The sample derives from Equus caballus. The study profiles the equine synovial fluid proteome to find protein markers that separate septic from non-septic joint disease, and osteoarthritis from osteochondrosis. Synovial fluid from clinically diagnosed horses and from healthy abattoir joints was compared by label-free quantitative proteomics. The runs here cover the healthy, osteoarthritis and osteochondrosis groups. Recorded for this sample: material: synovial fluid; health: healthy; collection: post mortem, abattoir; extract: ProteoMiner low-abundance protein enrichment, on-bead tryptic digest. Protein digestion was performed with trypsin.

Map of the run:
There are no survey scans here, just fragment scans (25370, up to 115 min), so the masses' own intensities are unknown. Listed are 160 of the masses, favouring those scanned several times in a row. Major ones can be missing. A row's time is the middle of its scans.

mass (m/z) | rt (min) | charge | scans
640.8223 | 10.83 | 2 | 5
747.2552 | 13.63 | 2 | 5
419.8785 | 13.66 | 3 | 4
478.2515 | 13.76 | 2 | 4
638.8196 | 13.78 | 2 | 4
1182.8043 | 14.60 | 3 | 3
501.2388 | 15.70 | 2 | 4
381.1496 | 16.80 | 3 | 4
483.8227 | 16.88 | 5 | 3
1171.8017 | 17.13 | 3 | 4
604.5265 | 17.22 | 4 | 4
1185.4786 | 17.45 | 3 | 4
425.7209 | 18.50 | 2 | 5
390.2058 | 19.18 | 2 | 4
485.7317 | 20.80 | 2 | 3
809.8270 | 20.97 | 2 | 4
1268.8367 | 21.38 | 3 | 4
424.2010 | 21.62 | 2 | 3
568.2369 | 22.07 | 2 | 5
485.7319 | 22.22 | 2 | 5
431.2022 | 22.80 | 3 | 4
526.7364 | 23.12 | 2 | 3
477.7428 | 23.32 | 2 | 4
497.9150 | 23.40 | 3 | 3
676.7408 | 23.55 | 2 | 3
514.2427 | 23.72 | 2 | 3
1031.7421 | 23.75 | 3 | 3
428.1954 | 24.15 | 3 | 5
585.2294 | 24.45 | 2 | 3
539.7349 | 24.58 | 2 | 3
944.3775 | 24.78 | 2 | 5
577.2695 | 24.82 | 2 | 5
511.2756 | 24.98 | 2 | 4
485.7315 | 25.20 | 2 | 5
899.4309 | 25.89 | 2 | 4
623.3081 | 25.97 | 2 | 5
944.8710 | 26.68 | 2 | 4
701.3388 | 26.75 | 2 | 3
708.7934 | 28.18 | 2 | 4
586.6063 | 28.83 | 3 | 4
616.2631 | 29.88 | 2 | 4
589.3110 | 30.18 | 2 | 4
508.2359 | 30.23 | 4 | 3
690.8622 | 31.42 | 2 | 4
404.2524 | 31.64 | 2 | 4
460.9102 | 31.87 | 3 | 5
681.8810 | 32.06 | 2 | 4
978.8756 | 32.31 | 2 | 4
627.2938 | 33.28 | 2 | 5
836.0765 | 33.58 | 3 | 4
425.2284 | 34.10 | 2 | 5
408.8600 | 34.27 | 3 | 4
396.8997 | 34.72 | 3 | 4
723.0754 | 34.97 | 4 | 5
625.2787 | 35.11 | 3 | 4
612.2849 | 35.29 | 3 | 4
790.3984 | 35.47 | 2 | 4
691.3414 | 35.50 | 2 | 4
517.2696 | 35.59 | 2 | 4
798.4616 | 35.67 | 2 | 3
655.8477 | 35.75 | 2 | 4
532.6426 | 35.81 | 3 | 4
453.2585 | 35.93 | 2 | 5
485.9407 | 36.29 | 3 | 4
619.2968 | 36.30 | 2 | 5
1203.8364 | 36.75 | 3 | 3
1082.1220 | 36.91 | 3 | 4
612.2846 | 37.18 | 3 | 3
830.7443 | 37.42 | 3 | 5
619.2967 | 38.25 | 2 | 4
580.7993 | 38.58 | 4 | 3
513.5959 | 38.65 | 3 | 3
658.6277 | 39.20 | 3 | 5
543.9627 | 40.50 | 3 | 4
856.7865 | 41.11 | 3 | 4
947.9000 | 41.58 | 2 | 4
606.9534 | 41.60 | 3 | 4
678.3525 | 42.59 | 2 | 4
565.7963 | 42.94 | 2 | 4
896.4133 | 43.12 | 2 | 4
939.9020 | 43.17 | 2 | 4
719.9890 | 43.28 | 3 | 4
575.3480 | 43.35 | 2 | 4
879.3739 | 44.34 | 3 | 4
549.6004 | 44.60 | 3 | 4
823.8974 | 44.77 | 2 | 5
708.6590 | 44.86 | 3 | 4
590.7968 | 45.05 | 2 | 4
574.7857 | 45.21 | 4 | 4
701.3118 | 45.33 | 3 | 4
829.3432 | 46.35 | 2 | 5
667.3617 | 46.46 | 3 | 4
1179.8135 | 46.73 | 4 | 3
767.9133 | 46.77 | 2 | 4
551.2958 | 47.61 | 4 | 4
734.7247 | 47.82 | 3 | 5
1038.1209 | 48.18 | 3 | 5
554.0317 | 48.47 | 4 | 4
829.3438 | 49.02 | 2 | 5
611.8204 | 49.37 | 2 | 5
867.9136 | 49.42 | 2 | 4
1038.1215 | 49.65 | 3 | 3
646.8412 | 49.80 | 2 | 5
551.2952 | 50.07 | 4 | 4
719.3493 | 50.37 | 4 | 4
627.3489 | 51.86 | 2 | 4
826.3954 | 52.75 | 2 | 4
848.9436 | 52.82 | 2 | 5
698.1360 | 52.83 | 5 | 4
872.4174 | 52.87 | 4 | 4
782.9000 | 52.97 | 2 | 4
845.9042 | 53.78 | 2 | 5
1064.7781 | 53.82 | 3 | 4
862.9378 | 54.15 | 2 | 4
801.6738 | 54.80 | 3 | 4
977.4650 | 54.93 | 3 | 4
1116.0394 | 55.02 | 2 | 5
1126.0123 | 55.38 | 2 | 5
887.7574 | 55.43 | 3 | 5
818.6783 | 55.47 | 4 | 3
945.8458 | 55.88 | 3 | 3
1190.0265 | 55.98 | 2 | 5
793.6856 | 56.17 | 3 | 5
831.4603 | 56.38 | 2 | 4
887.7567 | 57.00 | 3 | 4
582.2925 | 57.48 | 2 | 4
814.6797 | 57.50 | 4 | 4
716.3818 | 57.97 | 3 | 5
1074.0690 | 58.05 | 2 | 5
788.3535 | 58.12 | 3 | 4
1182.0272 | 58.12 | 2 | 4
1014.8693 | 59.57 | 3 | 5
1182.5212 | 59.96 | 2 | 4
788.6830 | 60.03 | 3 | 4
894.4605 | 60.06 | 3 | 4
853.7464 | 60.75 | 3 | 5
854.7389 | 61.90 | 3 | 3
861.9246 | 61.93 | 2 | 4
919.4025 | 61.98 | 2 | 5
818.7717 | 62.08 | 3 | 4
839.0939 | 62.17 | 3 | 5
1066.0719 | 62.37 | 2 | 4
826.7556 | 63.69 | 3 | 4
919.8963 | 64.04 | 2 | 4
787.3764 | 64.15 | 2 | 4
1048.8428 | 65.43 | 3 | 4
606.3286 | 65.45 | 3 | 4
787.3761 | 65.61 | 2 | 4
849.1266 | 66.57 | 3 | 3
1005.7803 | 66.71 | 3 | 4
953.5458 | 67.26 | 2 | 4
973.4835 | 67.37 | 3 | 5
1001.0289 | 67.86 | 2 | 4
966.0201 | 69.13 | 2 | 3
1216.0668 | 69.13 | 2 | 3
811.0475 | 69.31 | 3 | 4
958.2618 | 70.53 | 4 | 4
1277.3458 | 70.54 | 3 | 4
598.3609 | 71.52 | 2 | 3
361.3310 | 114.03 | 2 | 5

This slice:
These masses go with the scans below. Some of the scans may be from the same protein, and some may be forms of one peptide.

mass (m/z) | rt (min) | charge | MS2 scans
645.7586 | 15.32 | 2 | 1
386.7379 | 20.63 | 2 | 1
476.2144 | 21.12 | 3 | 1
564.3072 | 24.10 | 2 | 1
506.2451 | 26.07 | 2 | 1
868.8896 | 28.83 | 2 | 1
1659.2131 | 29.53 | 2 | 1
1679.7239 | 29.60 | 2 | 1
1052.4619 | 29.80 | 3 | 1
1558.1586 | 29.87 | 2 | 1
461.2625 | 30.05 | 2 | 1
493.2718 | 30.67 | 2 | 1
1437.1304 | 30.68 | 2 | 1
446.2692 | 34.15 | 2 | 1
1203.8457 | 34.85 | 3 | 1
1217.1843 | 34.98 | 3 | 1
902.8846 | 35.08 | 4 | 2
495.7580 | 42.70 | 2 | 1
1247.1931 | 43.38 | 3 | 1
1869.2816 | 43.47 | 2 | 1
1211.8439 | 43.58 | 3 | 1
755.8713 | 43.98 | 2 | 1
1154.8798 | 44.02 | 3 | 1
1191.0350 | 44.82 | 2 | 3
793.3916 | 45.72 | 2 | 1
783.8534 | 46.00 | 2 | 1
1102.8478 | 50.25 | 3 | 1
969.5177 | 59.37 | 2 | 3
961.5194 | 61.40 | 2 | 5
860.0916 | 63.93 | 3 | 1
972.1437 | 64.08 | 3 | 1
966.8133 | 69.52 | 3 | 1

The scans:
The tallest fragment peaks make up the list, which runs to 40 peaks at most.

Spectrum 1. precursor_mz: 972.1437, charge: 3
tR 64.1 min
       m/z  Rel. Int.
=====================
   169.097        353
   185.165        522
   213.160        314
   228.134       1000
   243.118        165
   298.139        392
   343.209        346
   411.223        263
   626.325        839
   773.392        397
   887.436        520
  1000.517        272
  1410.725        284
Interpretation: VLETQDLDGDGLM(+15.99)TPAELINFPGEAPR (0.90)
Annotation:
228.134	internal IN
626.325	y6
185.165	a2
887.436	y8
773.392	y7
298.139	internal PAE
169.097	internal PA
343.209	y3
213.160	b2
1410.725	y13
1000.517	y9
411.223	internal PAEL

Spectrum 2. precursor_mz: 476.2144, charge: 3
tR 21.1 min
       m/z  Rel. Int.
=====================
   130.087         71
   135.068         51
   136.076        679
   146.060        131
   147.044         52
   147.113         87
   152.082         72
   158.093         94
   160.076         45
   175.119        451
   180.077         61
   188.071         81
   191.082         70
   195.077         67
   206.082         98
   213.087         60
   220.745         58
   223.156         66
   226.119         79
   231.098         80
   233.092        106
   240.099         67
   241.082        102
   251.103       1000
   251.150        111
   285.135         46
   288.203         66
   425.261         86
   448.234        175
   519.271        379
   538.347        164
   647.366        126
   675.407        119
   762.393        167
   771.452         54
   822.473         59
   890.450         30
Interpretation: DYEEQDKAC(+57.02)IR (0.99)
Annotation:
251.103	a2
136.076	Imm-Y
175.119	y1
519.271	y4
448.234	y3
762.393	y6
647.366	y5
158.093	y1-NH3
288.203	y2
890.450	y7

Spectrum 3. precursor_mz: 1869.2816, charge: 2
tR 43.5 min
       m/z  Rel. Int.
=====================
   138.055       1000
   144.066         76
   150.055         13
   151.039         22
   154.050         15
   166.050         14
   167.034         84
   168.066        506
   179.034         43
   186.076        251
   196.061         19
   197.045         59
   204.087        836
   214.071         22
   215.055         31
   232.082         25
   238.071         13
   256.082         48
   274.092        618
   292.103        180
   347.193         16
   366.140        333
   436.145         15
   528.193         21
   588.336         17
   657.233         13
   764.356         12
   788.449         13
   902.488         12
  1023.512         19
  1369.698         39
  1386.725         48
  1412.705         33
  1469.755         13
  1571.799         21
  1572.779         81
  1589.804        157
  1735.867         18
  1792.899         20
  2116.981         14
Interpretation: QELN(+2350.83)NSLQLAEK (0.90)
Annotation:
138.055	ox HexNAc fragment
204.087	ox HexNAc
274.092	ox NeuAc-H2O
168.066	ox HexNAc-2H2O
366.140	ox HexHexNAc
186.076	ox HexNAc-H2O
292.103	ox NeuAc
1589.804	Y1
144.066	ox HexNAc fragment
1386.725	Y0
528.193	ox Hex2HexNAc
1792.899	Y2
1023.512	b9-NH3
1735.867	Y1+Fuc
588.336	y5
347.193	y3
2116.981	Y4
788.449	y7
657.233	ox HexHexNAcNeuAc
902.488	y8

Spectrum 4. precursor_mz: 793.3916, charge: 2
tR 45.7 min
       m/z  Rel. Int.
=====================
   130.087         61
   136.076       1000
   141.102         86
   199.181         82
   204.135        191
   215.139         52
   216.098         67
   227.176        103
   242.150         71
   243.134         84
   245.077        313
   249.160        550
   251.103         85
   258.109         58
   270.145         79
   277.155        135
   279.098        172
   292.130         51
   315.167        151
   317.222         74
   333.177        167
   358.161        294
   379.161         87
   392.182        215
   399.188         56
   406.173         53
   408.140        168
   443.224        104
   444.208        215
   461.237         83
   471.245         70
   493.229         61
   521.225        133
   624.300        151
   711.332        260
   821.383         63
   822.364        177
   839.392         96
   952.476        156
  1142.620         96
Interpretation: LYDELLQSYQE(+57.02)K (0.35); or LYDELLQSYQEK(+57.02) (0.35)
Annotation, assuming the first:
136.076	Imm-Y
249.160	a2
245.077	internal DE
358.161	internal DEL
711.332	y5
392.182	b3
444.208	y3-NH3
822.364	y6-NH3
279.098	internal YD
408.140	internal YDE
333.177	y2
952.476	y7
624.300	y4
315.167	y2-H2O
277.155	b2
521.225	b4
443.224	y3-H2O
227.176	internal LL
839.392	y6
379.161	internal QSY
251.103	internal SY
243.134	internal EL
461.237	y3
199.181	internal LL-CO
242.150	internal LQ
471.245	internal DELL
216.098	internal QS
821.383	y6-H2O
493.229	a4
130.087	y1-NH3
215.139	internal EL-CO
292.130	internal YQ

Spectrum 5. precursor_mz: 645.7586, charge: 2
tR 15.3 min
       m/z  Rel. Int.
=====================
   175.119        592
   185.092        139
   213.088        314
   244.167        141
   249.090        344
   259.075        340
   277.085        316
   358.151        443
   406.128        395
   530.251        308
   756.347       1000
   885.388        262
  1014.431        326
Interpretation: M(+15.99)EEEPEHMSR (0.99)
Annotation:
756.347	y6
175.119	y1
406.128	b3
249.090	a2
259.075	b2-H2O
1014.431	y8
277.085	b2
213.088	b2-CH4SO
530.251	y4
885.388	y7

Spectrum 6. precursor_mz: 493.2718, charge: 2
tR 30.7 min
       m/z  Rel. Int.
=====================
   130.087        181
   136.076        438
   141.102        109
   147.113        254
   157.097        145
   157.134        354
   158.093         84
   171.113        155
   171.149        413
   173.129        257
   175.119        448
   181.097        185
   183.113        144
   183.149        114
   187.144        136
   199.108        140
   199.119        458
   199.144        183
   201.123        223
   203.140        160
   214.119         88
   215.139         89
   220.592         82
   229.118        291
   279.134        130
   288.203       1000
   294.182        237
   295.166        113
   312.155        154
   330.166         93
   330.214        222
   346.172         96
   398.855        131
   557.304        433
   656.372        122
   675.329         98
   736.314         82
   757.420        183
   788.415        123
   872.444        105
Interpretation: IDTVGPDIR (0.99)
Annotation:
288.203	y2
175.119	y1
557.304	y5
229.118	b2
201.123	a2
757.420	y7
312.155	b3-H2O
656.372	y6
872.444	y8
330.166	b3
158.093	y1-NH3

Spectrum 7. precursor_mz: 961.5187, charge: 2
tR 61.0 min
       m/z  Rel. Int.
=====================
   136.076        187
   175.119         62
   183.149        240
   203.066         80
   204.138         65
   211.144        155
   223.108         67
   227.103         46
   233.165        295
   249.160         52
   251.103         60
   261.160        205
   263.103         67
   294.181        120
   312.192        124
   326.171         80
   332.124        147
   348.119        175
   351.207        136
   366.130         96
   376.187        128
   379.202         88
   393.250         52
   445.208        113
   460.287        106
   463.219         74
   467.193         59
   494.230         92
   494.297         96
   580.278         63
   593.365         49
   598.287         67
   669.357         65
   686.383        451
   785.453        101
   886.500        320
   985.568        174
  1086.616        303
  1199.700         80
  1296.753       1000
Interpretation: LFDSYPITVTVPEVVSR (0.99)
Annotation:
1296.753	y12
686.383	y6
886.500	y8
1086.616	y10
233.165	a2
183.149	internal PI-CO
261.160	b2
136.076	Imm-Y
348.119	internal DSY-H2O
985.568	y9
211.144	internal PI
376.187	b3
312.192	internal PIT
294.181	internal PIT-H2O
445.208	b4-H2O
460.287	y4
785.453	y7
366.130	internal DSY
203.066	internal DS
1199.700	y11
326.171	internal VPE
463.219	b4
263.103	internal FD
223.108	internal SY-CO
669.357	y6-NH3
175.119	y1
251.103	internal SY
227.103	internal PE

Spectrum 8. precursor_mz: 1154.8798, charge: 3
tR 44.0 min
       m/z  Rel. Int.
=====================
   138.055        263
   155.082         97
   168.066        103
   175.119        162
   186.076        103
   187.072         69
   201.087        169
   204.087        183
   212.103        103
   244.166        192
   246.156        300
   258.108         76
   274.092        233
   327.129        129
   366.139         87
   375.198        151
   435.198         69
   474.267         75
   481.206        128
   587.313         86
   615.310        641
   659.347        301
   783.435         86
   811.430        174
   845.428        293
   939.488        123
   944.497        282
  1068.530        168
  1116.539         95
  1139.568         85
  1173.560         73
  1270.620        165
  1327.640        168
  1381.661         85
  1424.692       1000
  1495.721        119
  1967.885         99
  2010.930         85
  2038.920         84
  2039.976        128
Interpretation: RESLEPVQEAGGQAEAEGEAPGPGGDVWGQVEAR (0.99)
Annotation:
1424.692	y14
615.310	b5
659.347	y6
246.156	y2
845.428	y7
944.497	y8
811.430	b7
201.087	internal EA
1327.640	y13
1068.530	b9
1270.620	y12
175.119	y1
375.198	y3
327.129	internal PGGD
481.206	internal PGPGGD
939.488	b8
1495.721	y15
212.103	internal GPG
1967.885	b19
155.082	internal PG
1116.539	y10
587.313	a5
783.435	a7
1381.661	b13
1139.568	b10
2010.930	y20
2038.920	b20
258.108	internal QE
474.267	y4
1173.560	y11
187.072	internal EG

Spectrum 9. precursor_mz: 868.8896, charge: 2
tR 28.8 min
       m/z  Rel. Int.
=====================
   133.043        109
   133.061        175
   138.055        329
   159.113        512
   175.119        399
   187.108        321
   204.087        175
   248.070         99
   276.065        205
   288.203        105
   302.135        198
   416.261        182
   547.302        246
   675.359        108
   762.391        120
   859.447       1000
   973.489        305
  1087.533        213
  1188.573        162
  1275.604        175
Interpretation: SVDC(+57.02)STNNPSQMQLR (0.99)
Annotation:
859.447	y7
159.113	a2
175.119	y1
187.108	b2
973.489	y8
547.302	y4
1087.533	y9
276.065	internal DC(+57.02)
302.135	b3
416.261	y3
1275.604	y11
1188.573	y10
762.391	y6
133.043	Imm-C(cam)
675.359	y5
288.203	y2
248.070	internal C(+57.02)S

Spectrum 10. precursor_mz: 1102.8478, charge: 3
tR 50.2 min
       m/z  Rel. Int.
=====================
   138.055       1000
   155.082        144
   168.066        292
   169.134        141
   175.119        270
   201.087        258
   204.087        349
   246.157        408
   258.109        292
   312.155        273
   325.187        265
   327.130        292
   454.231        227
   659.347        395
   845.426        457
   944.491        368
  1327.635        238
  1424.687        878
Against scan 8, the neutral mass is about 156.10 Da lighter. Shared peaks include that scan's y1, y2, y6, y7, y8, y13 and y14.
Interpretation: ESLEPVQEAGGQAEAEGEAPGPGGDVWGQVEAR (0.60)
Annotation:
1424.687	y14
845.426	y7
246.157	y2
659.347	y6
944.491	y8
258.109	internal QE
327.130	internal PGGD
312.155	b3-H2O
175.119	y1
325.187	internal PVQ
201.087	internal EA
1327.635	y13
454.231	internal EPVQ
155.082	internal PG

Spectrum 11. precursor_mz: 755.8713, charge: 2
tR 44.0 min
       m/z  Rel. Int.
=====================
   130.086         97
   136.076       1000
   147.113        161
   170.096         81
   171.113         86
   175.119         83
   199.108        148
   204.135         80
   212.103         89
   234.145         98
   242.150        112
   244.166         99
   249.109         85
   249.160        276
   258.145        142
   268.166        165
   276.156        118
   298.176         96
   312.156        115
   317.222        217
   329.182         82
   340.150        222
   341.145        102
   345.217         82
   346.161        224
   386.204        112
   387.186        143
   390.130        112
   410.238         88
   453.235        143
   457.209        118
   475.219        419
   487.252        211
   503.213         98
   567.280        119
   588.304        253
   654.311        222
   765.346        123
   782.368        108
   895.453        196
Interpretation: LYD(-18.01)ELLQSYQEK (0.65); or LYDE(-18.01)LLQSYQEK (0.20)
Annotation, assuming the first:
136.076	Imm-Y
475.219	a4
249.160	a2
340.150	internal D(-18.01)EL
654.311	y5
895.453	y7
147.113	y1
453.235	internal D(-18.01)ELL
387.186	y3-NH3
258.145	y2-H2O
765.346	y6-NH3
567.280	y4
276.156	y2
386.204	y3-H2O
242.150	internal LQ
390.130	internal YD(-18.01)E
782.368	y6
503.213	b4
130.086	y1-NH3
329.182	internal LQS

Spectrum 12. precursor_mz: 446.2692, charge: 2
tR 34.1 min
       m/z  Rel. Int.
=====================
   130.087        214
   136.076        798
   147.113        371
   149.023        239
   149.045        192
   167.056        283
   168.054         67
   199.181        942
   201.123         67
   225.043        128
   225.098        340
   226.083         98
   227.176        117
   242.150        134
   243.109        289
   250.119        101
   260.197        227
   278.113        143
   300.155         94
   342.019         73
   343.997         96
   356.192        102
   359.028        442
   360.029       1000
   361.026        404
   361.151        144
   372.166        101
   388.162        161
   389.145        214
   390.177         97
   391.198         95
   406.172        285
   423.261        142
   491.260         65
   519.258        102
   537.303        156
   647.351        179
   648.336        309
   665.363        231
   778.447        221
Interpretation: LLQNYLK (0.99)
Annotation:
199.181	a2
136.076	Imm-Y
147.113	y1
648.336	y5-NH3
406.172	internal QNY
665.363	y5
260.197	y2
778.447	y6
130.087	y1-NH3
537.303	y4
423.261	y3
227.176	b2
356.192	internal LQN
519.258	internal LQNY
391.198	internal NYL

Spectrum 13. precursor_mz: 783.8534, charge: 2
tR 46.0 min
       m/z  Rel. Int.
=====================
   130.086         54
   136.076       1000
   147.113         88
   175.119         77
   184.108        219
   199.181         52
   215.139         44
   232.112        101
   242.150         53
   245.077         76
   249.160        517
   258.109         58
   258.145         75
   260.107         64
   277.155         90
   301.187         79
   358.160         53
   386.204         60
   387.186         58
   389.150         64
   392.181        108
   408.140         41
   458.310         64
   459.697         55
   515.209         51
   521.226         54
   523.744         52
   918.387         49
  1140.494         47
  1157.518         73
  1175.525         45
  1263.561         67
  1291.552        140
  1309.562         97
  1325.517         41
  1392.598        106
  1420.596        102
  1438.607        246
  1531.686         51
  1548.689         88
Interpretation: none found

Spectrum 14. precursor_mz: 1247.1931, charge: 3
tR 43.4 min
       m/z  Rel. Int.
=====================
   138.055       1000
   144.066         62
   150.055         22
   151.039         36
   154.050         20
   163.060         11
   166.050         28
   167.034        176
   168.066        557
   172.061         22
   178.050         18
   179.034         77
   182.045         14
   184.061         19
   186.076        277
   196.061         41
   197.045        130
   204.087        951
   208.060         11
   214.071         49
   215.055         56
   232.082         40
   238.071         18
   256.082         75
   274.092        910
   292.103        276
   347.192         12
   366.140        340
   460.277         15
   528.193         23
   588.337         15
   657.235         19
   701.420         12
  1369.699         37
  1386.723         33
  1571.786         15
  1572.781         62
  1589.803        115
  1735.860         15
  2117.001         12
Interpretation: QELN(+2350.83)NSLQLAEK via the M+2 peak (0.90)
Annotation:
138.055	ox HexNAc fragment
204.087	ox HexNAc
274.092	ox NeuAc-H2O
168.066	ox HexNAc-2H2O
366.140	ox HexHexNAc
186.076	ox HexNAc-H2O
292.103	ox NeuAc
1589.803	Y1
144.066	ox HexNAc fragment
1386.723	Y0
528.193	ox Hex2HexNAc
657.235	ox HexHexNAcNeuAc
460.277	y4
588.337	y5
1735.860	Y1+Fuc
2117.001	Y4
701.420	y6
347.192	y3

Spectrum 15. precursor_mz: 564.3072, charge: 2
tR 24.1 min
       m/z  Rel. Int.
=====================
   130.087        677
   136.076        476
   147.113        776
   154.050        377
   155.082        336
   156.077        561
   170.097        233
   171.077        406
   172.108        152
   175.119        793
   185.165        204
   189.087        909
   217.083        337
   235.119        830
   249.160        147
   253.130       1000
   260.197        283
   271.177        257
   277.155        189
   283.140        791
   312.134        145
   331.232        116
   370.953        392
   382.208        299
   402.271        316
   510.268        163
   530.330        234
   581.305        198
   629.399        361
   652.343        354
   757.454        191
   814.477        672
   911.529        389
Interpretation: SEPGQVQAAIK (0.99)
Annotation:
189.087	a2
283.140	internal PGQ
147.113	y1
130.087	y1-NH3
814.477	y8
911.529	y9
629.399	y6
217.083	b2
402.271	y4
382.208	internal PGQV
260.197	y2
530.330	y5
581.305	internal PGQVQA
757.454	y7
510.268	internal PGQVQ
331.232	y3

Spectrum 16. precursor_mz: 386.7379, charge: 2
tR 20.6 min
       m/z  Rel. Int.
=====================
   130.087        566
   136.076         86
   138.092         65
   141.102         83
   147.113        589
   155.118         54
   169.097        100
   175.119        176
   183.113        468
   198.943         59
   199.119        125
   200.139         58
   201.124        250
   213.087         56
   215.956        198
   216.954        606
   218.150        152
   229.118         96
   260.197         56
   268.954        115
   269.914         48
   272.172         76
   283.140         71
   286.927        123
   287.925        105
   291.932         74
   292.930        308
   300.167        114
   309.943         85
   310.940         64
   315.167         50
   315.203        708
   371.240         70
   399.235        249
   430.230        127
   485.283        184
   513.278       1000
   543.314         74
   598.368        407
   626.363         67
Interpretation: not identified

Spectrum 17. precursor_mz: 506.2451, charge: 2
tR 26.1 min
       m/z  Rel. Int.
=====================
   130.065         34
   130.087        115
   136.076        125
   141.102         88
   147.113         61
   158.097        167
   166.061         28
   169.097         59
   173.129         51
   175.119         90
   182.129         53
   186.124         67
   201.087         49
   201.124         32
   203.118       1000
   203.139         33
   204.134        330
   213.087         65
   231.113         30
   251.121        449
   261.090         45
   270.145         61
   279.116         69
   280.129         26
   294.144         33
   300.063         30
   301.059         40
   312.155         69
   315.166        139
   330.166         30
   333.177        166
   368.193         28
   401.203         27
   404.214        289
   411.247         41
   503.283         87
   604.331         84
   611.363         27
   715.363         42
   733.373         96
Interpretation: FMETVAE(+57.02)K (0.50); or FMETVAEK(+57.02) (0.25)
Annotation, assuming the first:
251.121	a2
404.214	y3
333.177	y2
315.166	y2-H2O
130.087	y1-NH3
733.373	y6
503.283	y4
604.331	y5
279.116	b2
312.155	internal ETV-H2O
147.113	y1
715.363	y6-H2O
330.166	internal ETV
401.203	internal ETVA

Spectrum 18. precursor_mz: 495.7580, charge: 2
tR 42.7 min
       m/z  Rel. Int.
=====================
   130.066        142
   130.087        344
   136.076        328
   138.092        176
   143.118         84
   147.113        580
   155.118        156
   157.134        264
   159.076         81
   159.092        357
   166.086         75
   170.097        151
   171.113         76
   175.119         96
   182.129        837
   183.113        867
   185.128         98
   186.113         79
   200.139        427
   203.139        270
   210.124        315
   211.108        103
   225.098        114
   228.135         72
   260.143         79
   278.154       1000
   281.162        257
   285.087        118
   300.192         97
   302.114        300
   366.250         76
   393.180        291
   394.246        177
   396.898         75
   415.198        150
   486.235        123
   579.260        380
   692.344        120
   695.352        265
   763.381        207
Interpretation: QVALWDMK (0.99)
Annotation:
278.154	y2
147.113	y1
200.139	a2
579.260	y4
159.092	Imm-W
130.087	y1-NH3
210.124	b2-H2O
302.114	internal WD
393.180	y3
695.352	b6-H2O
157.134	internal AL-CO
281.162	b3-H2O
763.381	y6
394.246	b4-H2O
415.198	internal LWD
486.235	internal ALWD
692.344	y5
211.108	b2-NH3
185.128	internal AL
143.118	internal VA-CO
260.143	y2-H2O
171.113	internal VA
228.135	b2

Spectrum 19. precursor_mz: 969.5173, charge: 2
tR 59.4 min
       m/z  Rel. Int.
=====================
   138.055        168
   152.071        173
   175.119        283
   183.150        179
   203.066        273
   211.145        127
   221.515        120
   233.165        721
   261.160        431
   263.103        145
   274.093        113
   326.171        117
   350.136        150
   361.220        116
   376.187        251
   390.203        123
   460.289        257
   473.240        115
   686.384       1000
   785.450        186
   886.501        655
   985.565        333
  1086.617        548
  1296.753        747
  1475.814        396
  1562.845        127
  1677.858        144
Interpretation: unknown

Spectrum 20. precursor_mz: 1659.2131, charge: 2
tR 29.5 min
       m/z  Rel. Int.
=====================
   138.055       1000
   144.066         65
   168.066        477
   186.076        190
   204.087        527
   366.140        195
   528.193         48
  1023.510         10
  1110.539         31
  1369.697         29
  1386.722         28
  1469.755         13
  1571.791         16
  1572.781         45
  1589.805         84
Interpretation: unassigned

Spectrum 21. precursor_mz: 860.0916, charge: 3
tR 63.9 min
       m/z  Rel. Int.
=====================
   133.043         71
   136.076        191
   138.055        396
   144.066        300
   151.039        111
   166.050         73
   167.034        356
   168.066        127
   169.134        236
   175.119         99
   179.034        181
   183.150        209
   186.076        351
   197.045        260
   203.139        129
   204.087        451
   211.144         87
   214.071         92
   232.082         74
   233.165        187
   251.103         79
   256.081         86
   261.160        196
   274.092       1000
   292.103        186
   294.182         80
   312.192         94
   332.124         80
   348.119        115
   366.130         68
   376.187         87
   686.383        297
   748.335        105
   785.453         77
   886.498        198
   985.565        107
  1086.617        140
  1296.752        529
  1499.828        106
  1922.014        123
Interpretation: LFDSYPITVTVPEVVSR and O-linked sugar of composition HexNAc1Hex1NeuAc1 (+656.228 Da), position not fixed by the fragments (0.90)
Annotation:
274.092	ox NeuAc-H2O
1296.752	y12
204.087	ox HexNAc
138.055	ox HexNAc fragment
186.076	ox HexNAc-H2O
144.066	ox HexNAc fragment
686.383	y6
183.150	internal PI-CO
886.498	y8
261.160	b2
136.076	Imm-Y
233.165	a2
292.103	ox NeuAc
1086.617	y10
168.066	ox HexNAc-2H2O
1922.014	Y0
348.119	internal DSY-H2O
985.565	y9
175.119	y1
312.192	internal PIT
211.144	internal PI
376.187	b3
294.182	internal PIT-H2O
251.103	internal SY
785.453	y7
366.130	internal DSY

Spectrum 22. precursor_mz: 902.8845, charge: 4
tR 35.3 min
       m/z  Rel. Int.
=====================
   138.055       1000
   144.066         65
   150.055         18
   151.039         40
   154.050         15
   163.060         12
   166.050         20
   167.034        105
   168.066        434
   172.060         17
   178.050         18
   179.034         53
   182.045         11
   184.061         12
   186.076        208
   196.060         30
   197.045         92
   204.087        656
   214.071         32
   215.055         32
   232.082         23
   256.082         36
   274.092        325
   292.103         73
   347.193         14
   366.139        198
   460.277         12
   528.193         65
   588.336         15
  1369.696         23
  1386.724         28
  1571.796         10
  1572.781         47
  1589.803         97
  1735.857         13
Interpretation: QELN(+2221.79)NSLQLAEK (0.90)
Annotation:
138.055	ox HexNAc fragment
204.087	ox HexNAc
168.066	ox HexNAc-2H2O
274.092	ox NeuAc-H2O
186.076	ox HexNAc-H2O
366.139	ox HexHexNAc
1589.803	Y1
292.103	ox NeuAc
144.066	ox HexNAc fragment
528.193	ox Hex2HexNAc
1386.724	Y0
588.336	y5
347.193	y3
1735.857	Y1+Fuc
460.277	y4

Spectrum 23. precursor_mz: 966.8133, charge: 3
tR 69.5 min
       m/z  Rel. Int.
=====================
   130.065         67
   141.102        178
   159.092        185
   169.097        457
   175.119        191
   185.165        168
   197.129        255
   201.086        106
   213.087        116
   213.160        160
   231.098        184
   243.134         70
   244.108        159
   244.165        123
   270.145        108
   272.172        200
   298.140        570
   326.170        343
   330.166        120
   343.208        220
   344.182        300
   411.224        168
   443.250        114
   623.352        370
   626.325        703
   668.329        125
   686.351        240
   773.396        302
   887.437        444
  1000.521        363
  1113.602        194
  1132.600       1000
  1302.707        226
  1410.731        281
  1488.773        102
Against scan 1, the neutral mass is about 15.99 Da lighter. Shared peaks include scan 1's b2, y3, y6, y7, y8, y9 and y13.
Interpretation: VLETQDLDGDGLMTPAELINFPGEAPR (0.90)
Annotation:
626.325	y6
298.140	internal PAE
887.437	y8
1000.521	y9
773.396	y7
1410.731	y13
343.208	y3
272.172	y2
1113.602	y10
175.119	y1
185.165	a2
411.224	internal PAEL
213.160	b2
668.329	b6-H2O
443.250	b4
270.145	internal TPA
Apparently also in the isolation window: ITEVWGIPSPIDTVFTR (2+, m/z 966.02): b3 344.182, y5 623.352, b6 686.351, y10 1132.600, y12 1302.707

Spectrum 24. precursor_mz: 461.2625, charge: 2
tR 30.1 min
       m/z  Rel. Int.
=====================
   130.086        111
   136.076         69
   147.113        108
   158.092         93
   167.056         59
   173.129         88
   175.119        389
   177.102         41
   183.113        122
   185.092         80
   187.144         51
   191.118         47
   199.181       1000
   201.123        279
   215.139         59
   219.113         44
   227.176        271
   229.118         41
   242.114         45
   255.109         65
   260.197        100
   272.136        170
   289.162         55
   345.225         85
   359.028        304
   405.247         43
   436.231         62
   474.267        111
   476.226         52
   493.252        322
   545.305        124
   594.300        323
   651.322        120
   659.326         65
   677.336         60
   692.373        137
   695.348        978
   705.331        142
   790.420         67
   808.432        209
Interpretation: ILTTGFNR (0.99)
Annotation:
199.181	a2
695.348	y6
175.119	y1
594.300	y5
493.252	y4
227.176	b2
808.432	y7
272.136	y2-NH3
158.092	y1-NH3
790.420	y7-H2O
436.231	y3
677.336	y6-H2O
215.139	internal LT
289.162	y2
476.226	y4-NH3
187.144	internal LT-CO

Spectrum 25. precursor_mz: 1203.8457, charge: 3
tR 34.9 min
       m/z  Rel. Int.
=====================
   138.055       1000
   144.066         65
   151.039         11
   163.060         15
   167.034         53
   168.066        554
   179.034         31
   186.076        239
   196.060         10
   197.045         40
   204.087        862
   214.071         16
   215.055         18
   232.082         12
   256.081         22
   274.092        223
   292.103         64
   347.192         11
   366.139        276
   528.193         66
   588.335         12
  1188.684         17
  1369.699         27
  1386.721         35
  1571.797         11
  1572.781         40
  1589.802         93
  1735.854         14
Interpretation: no peptide assigned

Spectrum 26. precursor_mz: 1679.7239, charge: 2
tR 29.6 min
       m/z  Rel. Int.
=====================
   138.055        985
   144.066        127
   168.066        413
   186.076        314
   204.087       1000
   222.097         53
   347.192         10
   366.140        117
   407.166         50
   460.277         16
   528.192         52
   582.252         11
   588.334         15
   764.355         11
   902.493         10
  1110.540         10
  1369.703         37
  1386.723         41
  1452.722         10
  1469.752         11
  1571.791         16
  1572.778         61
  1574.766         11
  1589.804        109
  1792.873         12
Interpretation: QELNNSLQLAEK carrying about 1972 Da of N-glycan of unsettled composition (0.90)
Annotation:
204.087	ox HexNAc
138.055	ox HexNAc fragment
168.066	ox HexNAc-2H2O
186.076	ox HexNAc-H2O
144.066	ox HexNAc fragment
366.140	ox HexHexNAc
1589.804	Y1
528.192	ox Hex2HexNAc
1386.723	Y0
460.277	y4
588.334	y5
1792.873	Y2
582.252	b5-NH3
347.192	y3
902.493	y8

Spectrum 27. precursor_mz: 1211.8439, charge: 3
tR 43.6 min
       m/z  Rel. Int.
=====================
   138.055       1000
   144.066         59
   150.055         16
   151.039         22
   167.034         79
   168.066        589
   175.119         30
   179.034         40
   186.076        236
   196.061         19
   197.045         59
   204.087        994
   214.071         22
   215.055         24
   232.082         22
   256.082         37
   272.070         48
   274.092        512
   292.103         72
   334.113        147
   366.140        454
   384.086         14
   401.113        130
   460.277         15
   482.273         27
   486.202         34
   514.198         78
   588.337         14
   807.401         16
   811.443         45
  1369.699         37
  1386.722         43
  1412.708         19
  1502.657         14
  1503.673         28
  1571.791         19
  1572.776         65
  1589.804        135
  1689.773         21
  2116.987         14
Interpretation: unassigned

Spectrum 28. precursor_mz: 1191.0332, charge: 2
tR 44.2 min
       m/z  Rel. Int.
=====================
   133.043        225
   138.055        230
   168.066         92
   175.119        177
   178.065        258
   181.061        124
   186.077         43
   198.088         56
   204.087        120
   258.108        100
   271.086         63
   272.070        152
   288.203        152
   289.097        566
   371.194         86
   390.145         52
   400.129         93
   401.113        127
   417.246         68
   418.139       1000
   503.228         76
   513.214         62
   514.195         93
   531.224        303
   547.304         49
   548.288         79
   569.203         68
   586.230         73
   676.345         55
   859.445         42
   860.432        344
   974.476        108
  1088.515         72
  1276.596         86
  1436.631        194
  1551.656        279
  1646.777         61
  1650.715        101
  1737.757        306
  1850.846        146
Interpretation: C(+57.02)QEILSVDC(+57.02)STNNPSQMQ(+0.98)LR (0.95)
Annotation:
418.139	b3
289.097	b2
860.432	y7
1737.757	y15
531.224	b4
1551.656	y13
133.043	a1
1436.631	y12
175.119	y1
288.203	y2
272.070	b2-NH3
1850.846	y16
401.113	b3-NH3
974.476	y8
1650.715	y14
258.108	internal QE
514.195	b4-NH3
400.129	b3-H2O
371.194	internal QEI
1276.596	y11
548.288	y4
503.228	a4
1088.515	y9
417.246	y3
271.086	b2-H2O
513.214	b4-H2O
676.345	y5
390.145	a3

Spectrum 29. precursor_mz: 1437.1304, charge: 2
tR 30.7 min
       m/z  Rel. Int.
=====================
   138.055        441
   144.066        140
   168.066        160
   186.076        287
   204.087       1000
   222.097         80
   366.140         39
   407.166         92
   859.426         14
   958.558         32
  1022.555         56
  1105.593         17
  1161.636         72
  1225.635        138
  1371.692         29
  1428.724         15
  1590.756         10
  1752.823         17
Interpretation: unknown

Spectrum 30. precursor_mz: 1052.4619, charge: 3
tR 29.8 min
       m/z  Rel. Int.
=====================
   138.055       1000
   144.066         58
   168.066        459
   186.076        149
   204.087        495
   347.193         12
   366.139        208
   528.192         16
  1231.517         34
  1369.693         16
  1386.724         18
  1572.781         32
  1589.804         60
Interpretation: unidentified

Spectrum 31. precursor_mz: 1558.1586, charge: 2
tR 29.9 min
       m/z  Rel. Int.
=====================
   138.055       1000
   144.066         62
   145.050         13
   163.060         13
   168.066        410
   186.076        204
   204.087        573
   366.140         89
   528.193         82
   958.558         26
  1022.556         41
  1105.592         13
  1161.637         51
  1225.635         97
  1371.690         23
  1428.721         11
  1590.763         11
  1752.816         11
Interpretation: unassigned

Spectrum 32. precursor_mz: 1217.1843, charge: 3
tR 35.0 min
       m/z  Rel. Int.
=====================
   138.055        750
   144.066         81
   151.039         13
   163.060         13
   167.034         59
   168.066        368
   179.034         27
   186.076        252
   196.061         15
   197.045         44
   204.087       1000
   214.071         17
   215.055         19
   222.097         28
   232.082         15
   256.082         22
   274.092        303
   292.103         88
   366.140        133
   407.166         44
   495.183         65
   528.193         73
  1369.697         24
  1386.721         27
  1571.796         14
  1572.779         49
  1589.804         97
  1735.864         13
Interpretation: no confident match

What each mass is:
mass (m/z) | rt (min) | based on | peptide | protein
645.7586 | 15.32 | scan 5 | M(+15.99)EEEPEHMSR | CGREF1
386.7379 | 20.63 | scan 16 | unlabelled | -
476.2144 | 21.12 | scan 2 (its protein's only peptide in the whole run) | DYEEQDKAC(+57.02)IR | CSF1 (rests on one peptide)
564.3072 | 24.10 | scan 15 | SEPGQVQAAIK | AKR1A1
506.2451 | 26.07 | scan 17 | FMETVAE(+57.02)K (uncertain) | CLU, if the peptide is right
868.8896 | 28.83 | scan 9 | SVDC(+57.02)STNNPSQMQLR | CLU
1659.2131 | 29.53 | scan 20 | unlabelled | -
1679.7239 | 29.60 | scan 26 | QELNNSLQLAEK carrying about 1972 Da of N-glycan of unsettled composition | CLU
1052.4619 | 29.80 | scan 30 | unlabelled | -
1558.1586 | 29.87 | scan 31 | unlabelled | -
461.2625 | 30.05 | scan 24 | ILTTGFNR | CORO1A
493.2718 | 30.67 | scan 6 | IDTVGPDIR | MYOC
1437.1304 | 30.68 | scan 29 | unlabelled | -
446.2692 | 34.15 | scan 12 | LLQNYLK | CGREF1
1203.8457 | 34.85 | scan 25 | unlabelled | -
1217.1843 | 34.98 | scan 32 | unlabelled | -
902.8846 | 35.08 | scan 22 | QELN(+2221.79)NSLQLAEK | CLU
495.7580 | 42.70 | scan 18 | QVALWDMK | CORO1A
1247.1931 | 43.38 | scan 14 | QELN(+2350.83)NSLQLAEK via the M+2 peak | CLU
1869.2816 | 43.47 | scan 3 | QELN(+2350.83)NSLQLAEK | CLU
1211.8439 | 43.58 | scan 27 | unlabelled | -
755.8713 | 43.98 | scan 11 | LYD(-18.01)ELLQSYQEK (site uncertain) | CLU
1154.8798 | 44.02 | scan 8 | RESLEPVQEAGGQAEAEGEAPGPGGDVWGQVEAR | CGREF1
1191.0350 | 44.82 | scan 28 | C(+57.02)QEILSVDC(+57.02)STNNPSQMQ(+0.98)LR | CLU
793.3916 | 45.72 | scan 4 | LYDELLQSYQE(+57.02)K (only a guess) | CLU, if the peptide is right
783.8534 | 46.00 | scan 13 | unlabelled | -
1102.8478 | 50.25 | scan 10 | ESLEPVQEAGGQAEAEGEAPGPGGDVWGQVEAR (uncertain) | CGREF1, if the peptide is right
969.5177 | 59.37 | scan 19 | unlabelled | -
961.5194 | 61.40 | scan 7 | LFDSYPITVTVPEVVSR | CLU
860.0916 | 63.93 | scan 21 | LFDSYPITVTVPEVVSR + O-linked sugar of composition HexNAc1Hex1NeuAc1 (+656.228 Da) (site open) | CLU
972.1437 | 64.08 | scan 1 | VLETQDLDGDGLM(+15.99)TPAELINFPGEAPR | CGREF1
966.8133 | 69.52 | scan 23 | VLETQDLDGDGLMTPAELINFPGEAPR | CGREF1

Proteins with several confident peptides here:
- Scans 1, 5, 8, 12 and 23: 4 peptides of Cell growth regulator with EF hand domain protein 1 (CGREF1, F6RYJ8). These scans cover residues 73-79, 84-93, 145-171 and 217-250 of its 285 residues. Scan 10 may belong here too.
- Scans 3, 7, 9, 11, 14, 21, 22, 26 and 28: 5 peptides of Clusterin (CLU, Q29482). These scans cover residues 305-336, 340-351 and 409-425 of its 449 residues. Scans 4 and 17 may belong here too.
- Scans 18 and 24: 2 peptides of Coronin (CORO1A, A0A9L0R8Q7). These scans cover residues 234-241 and 246-253 of its 437 residues.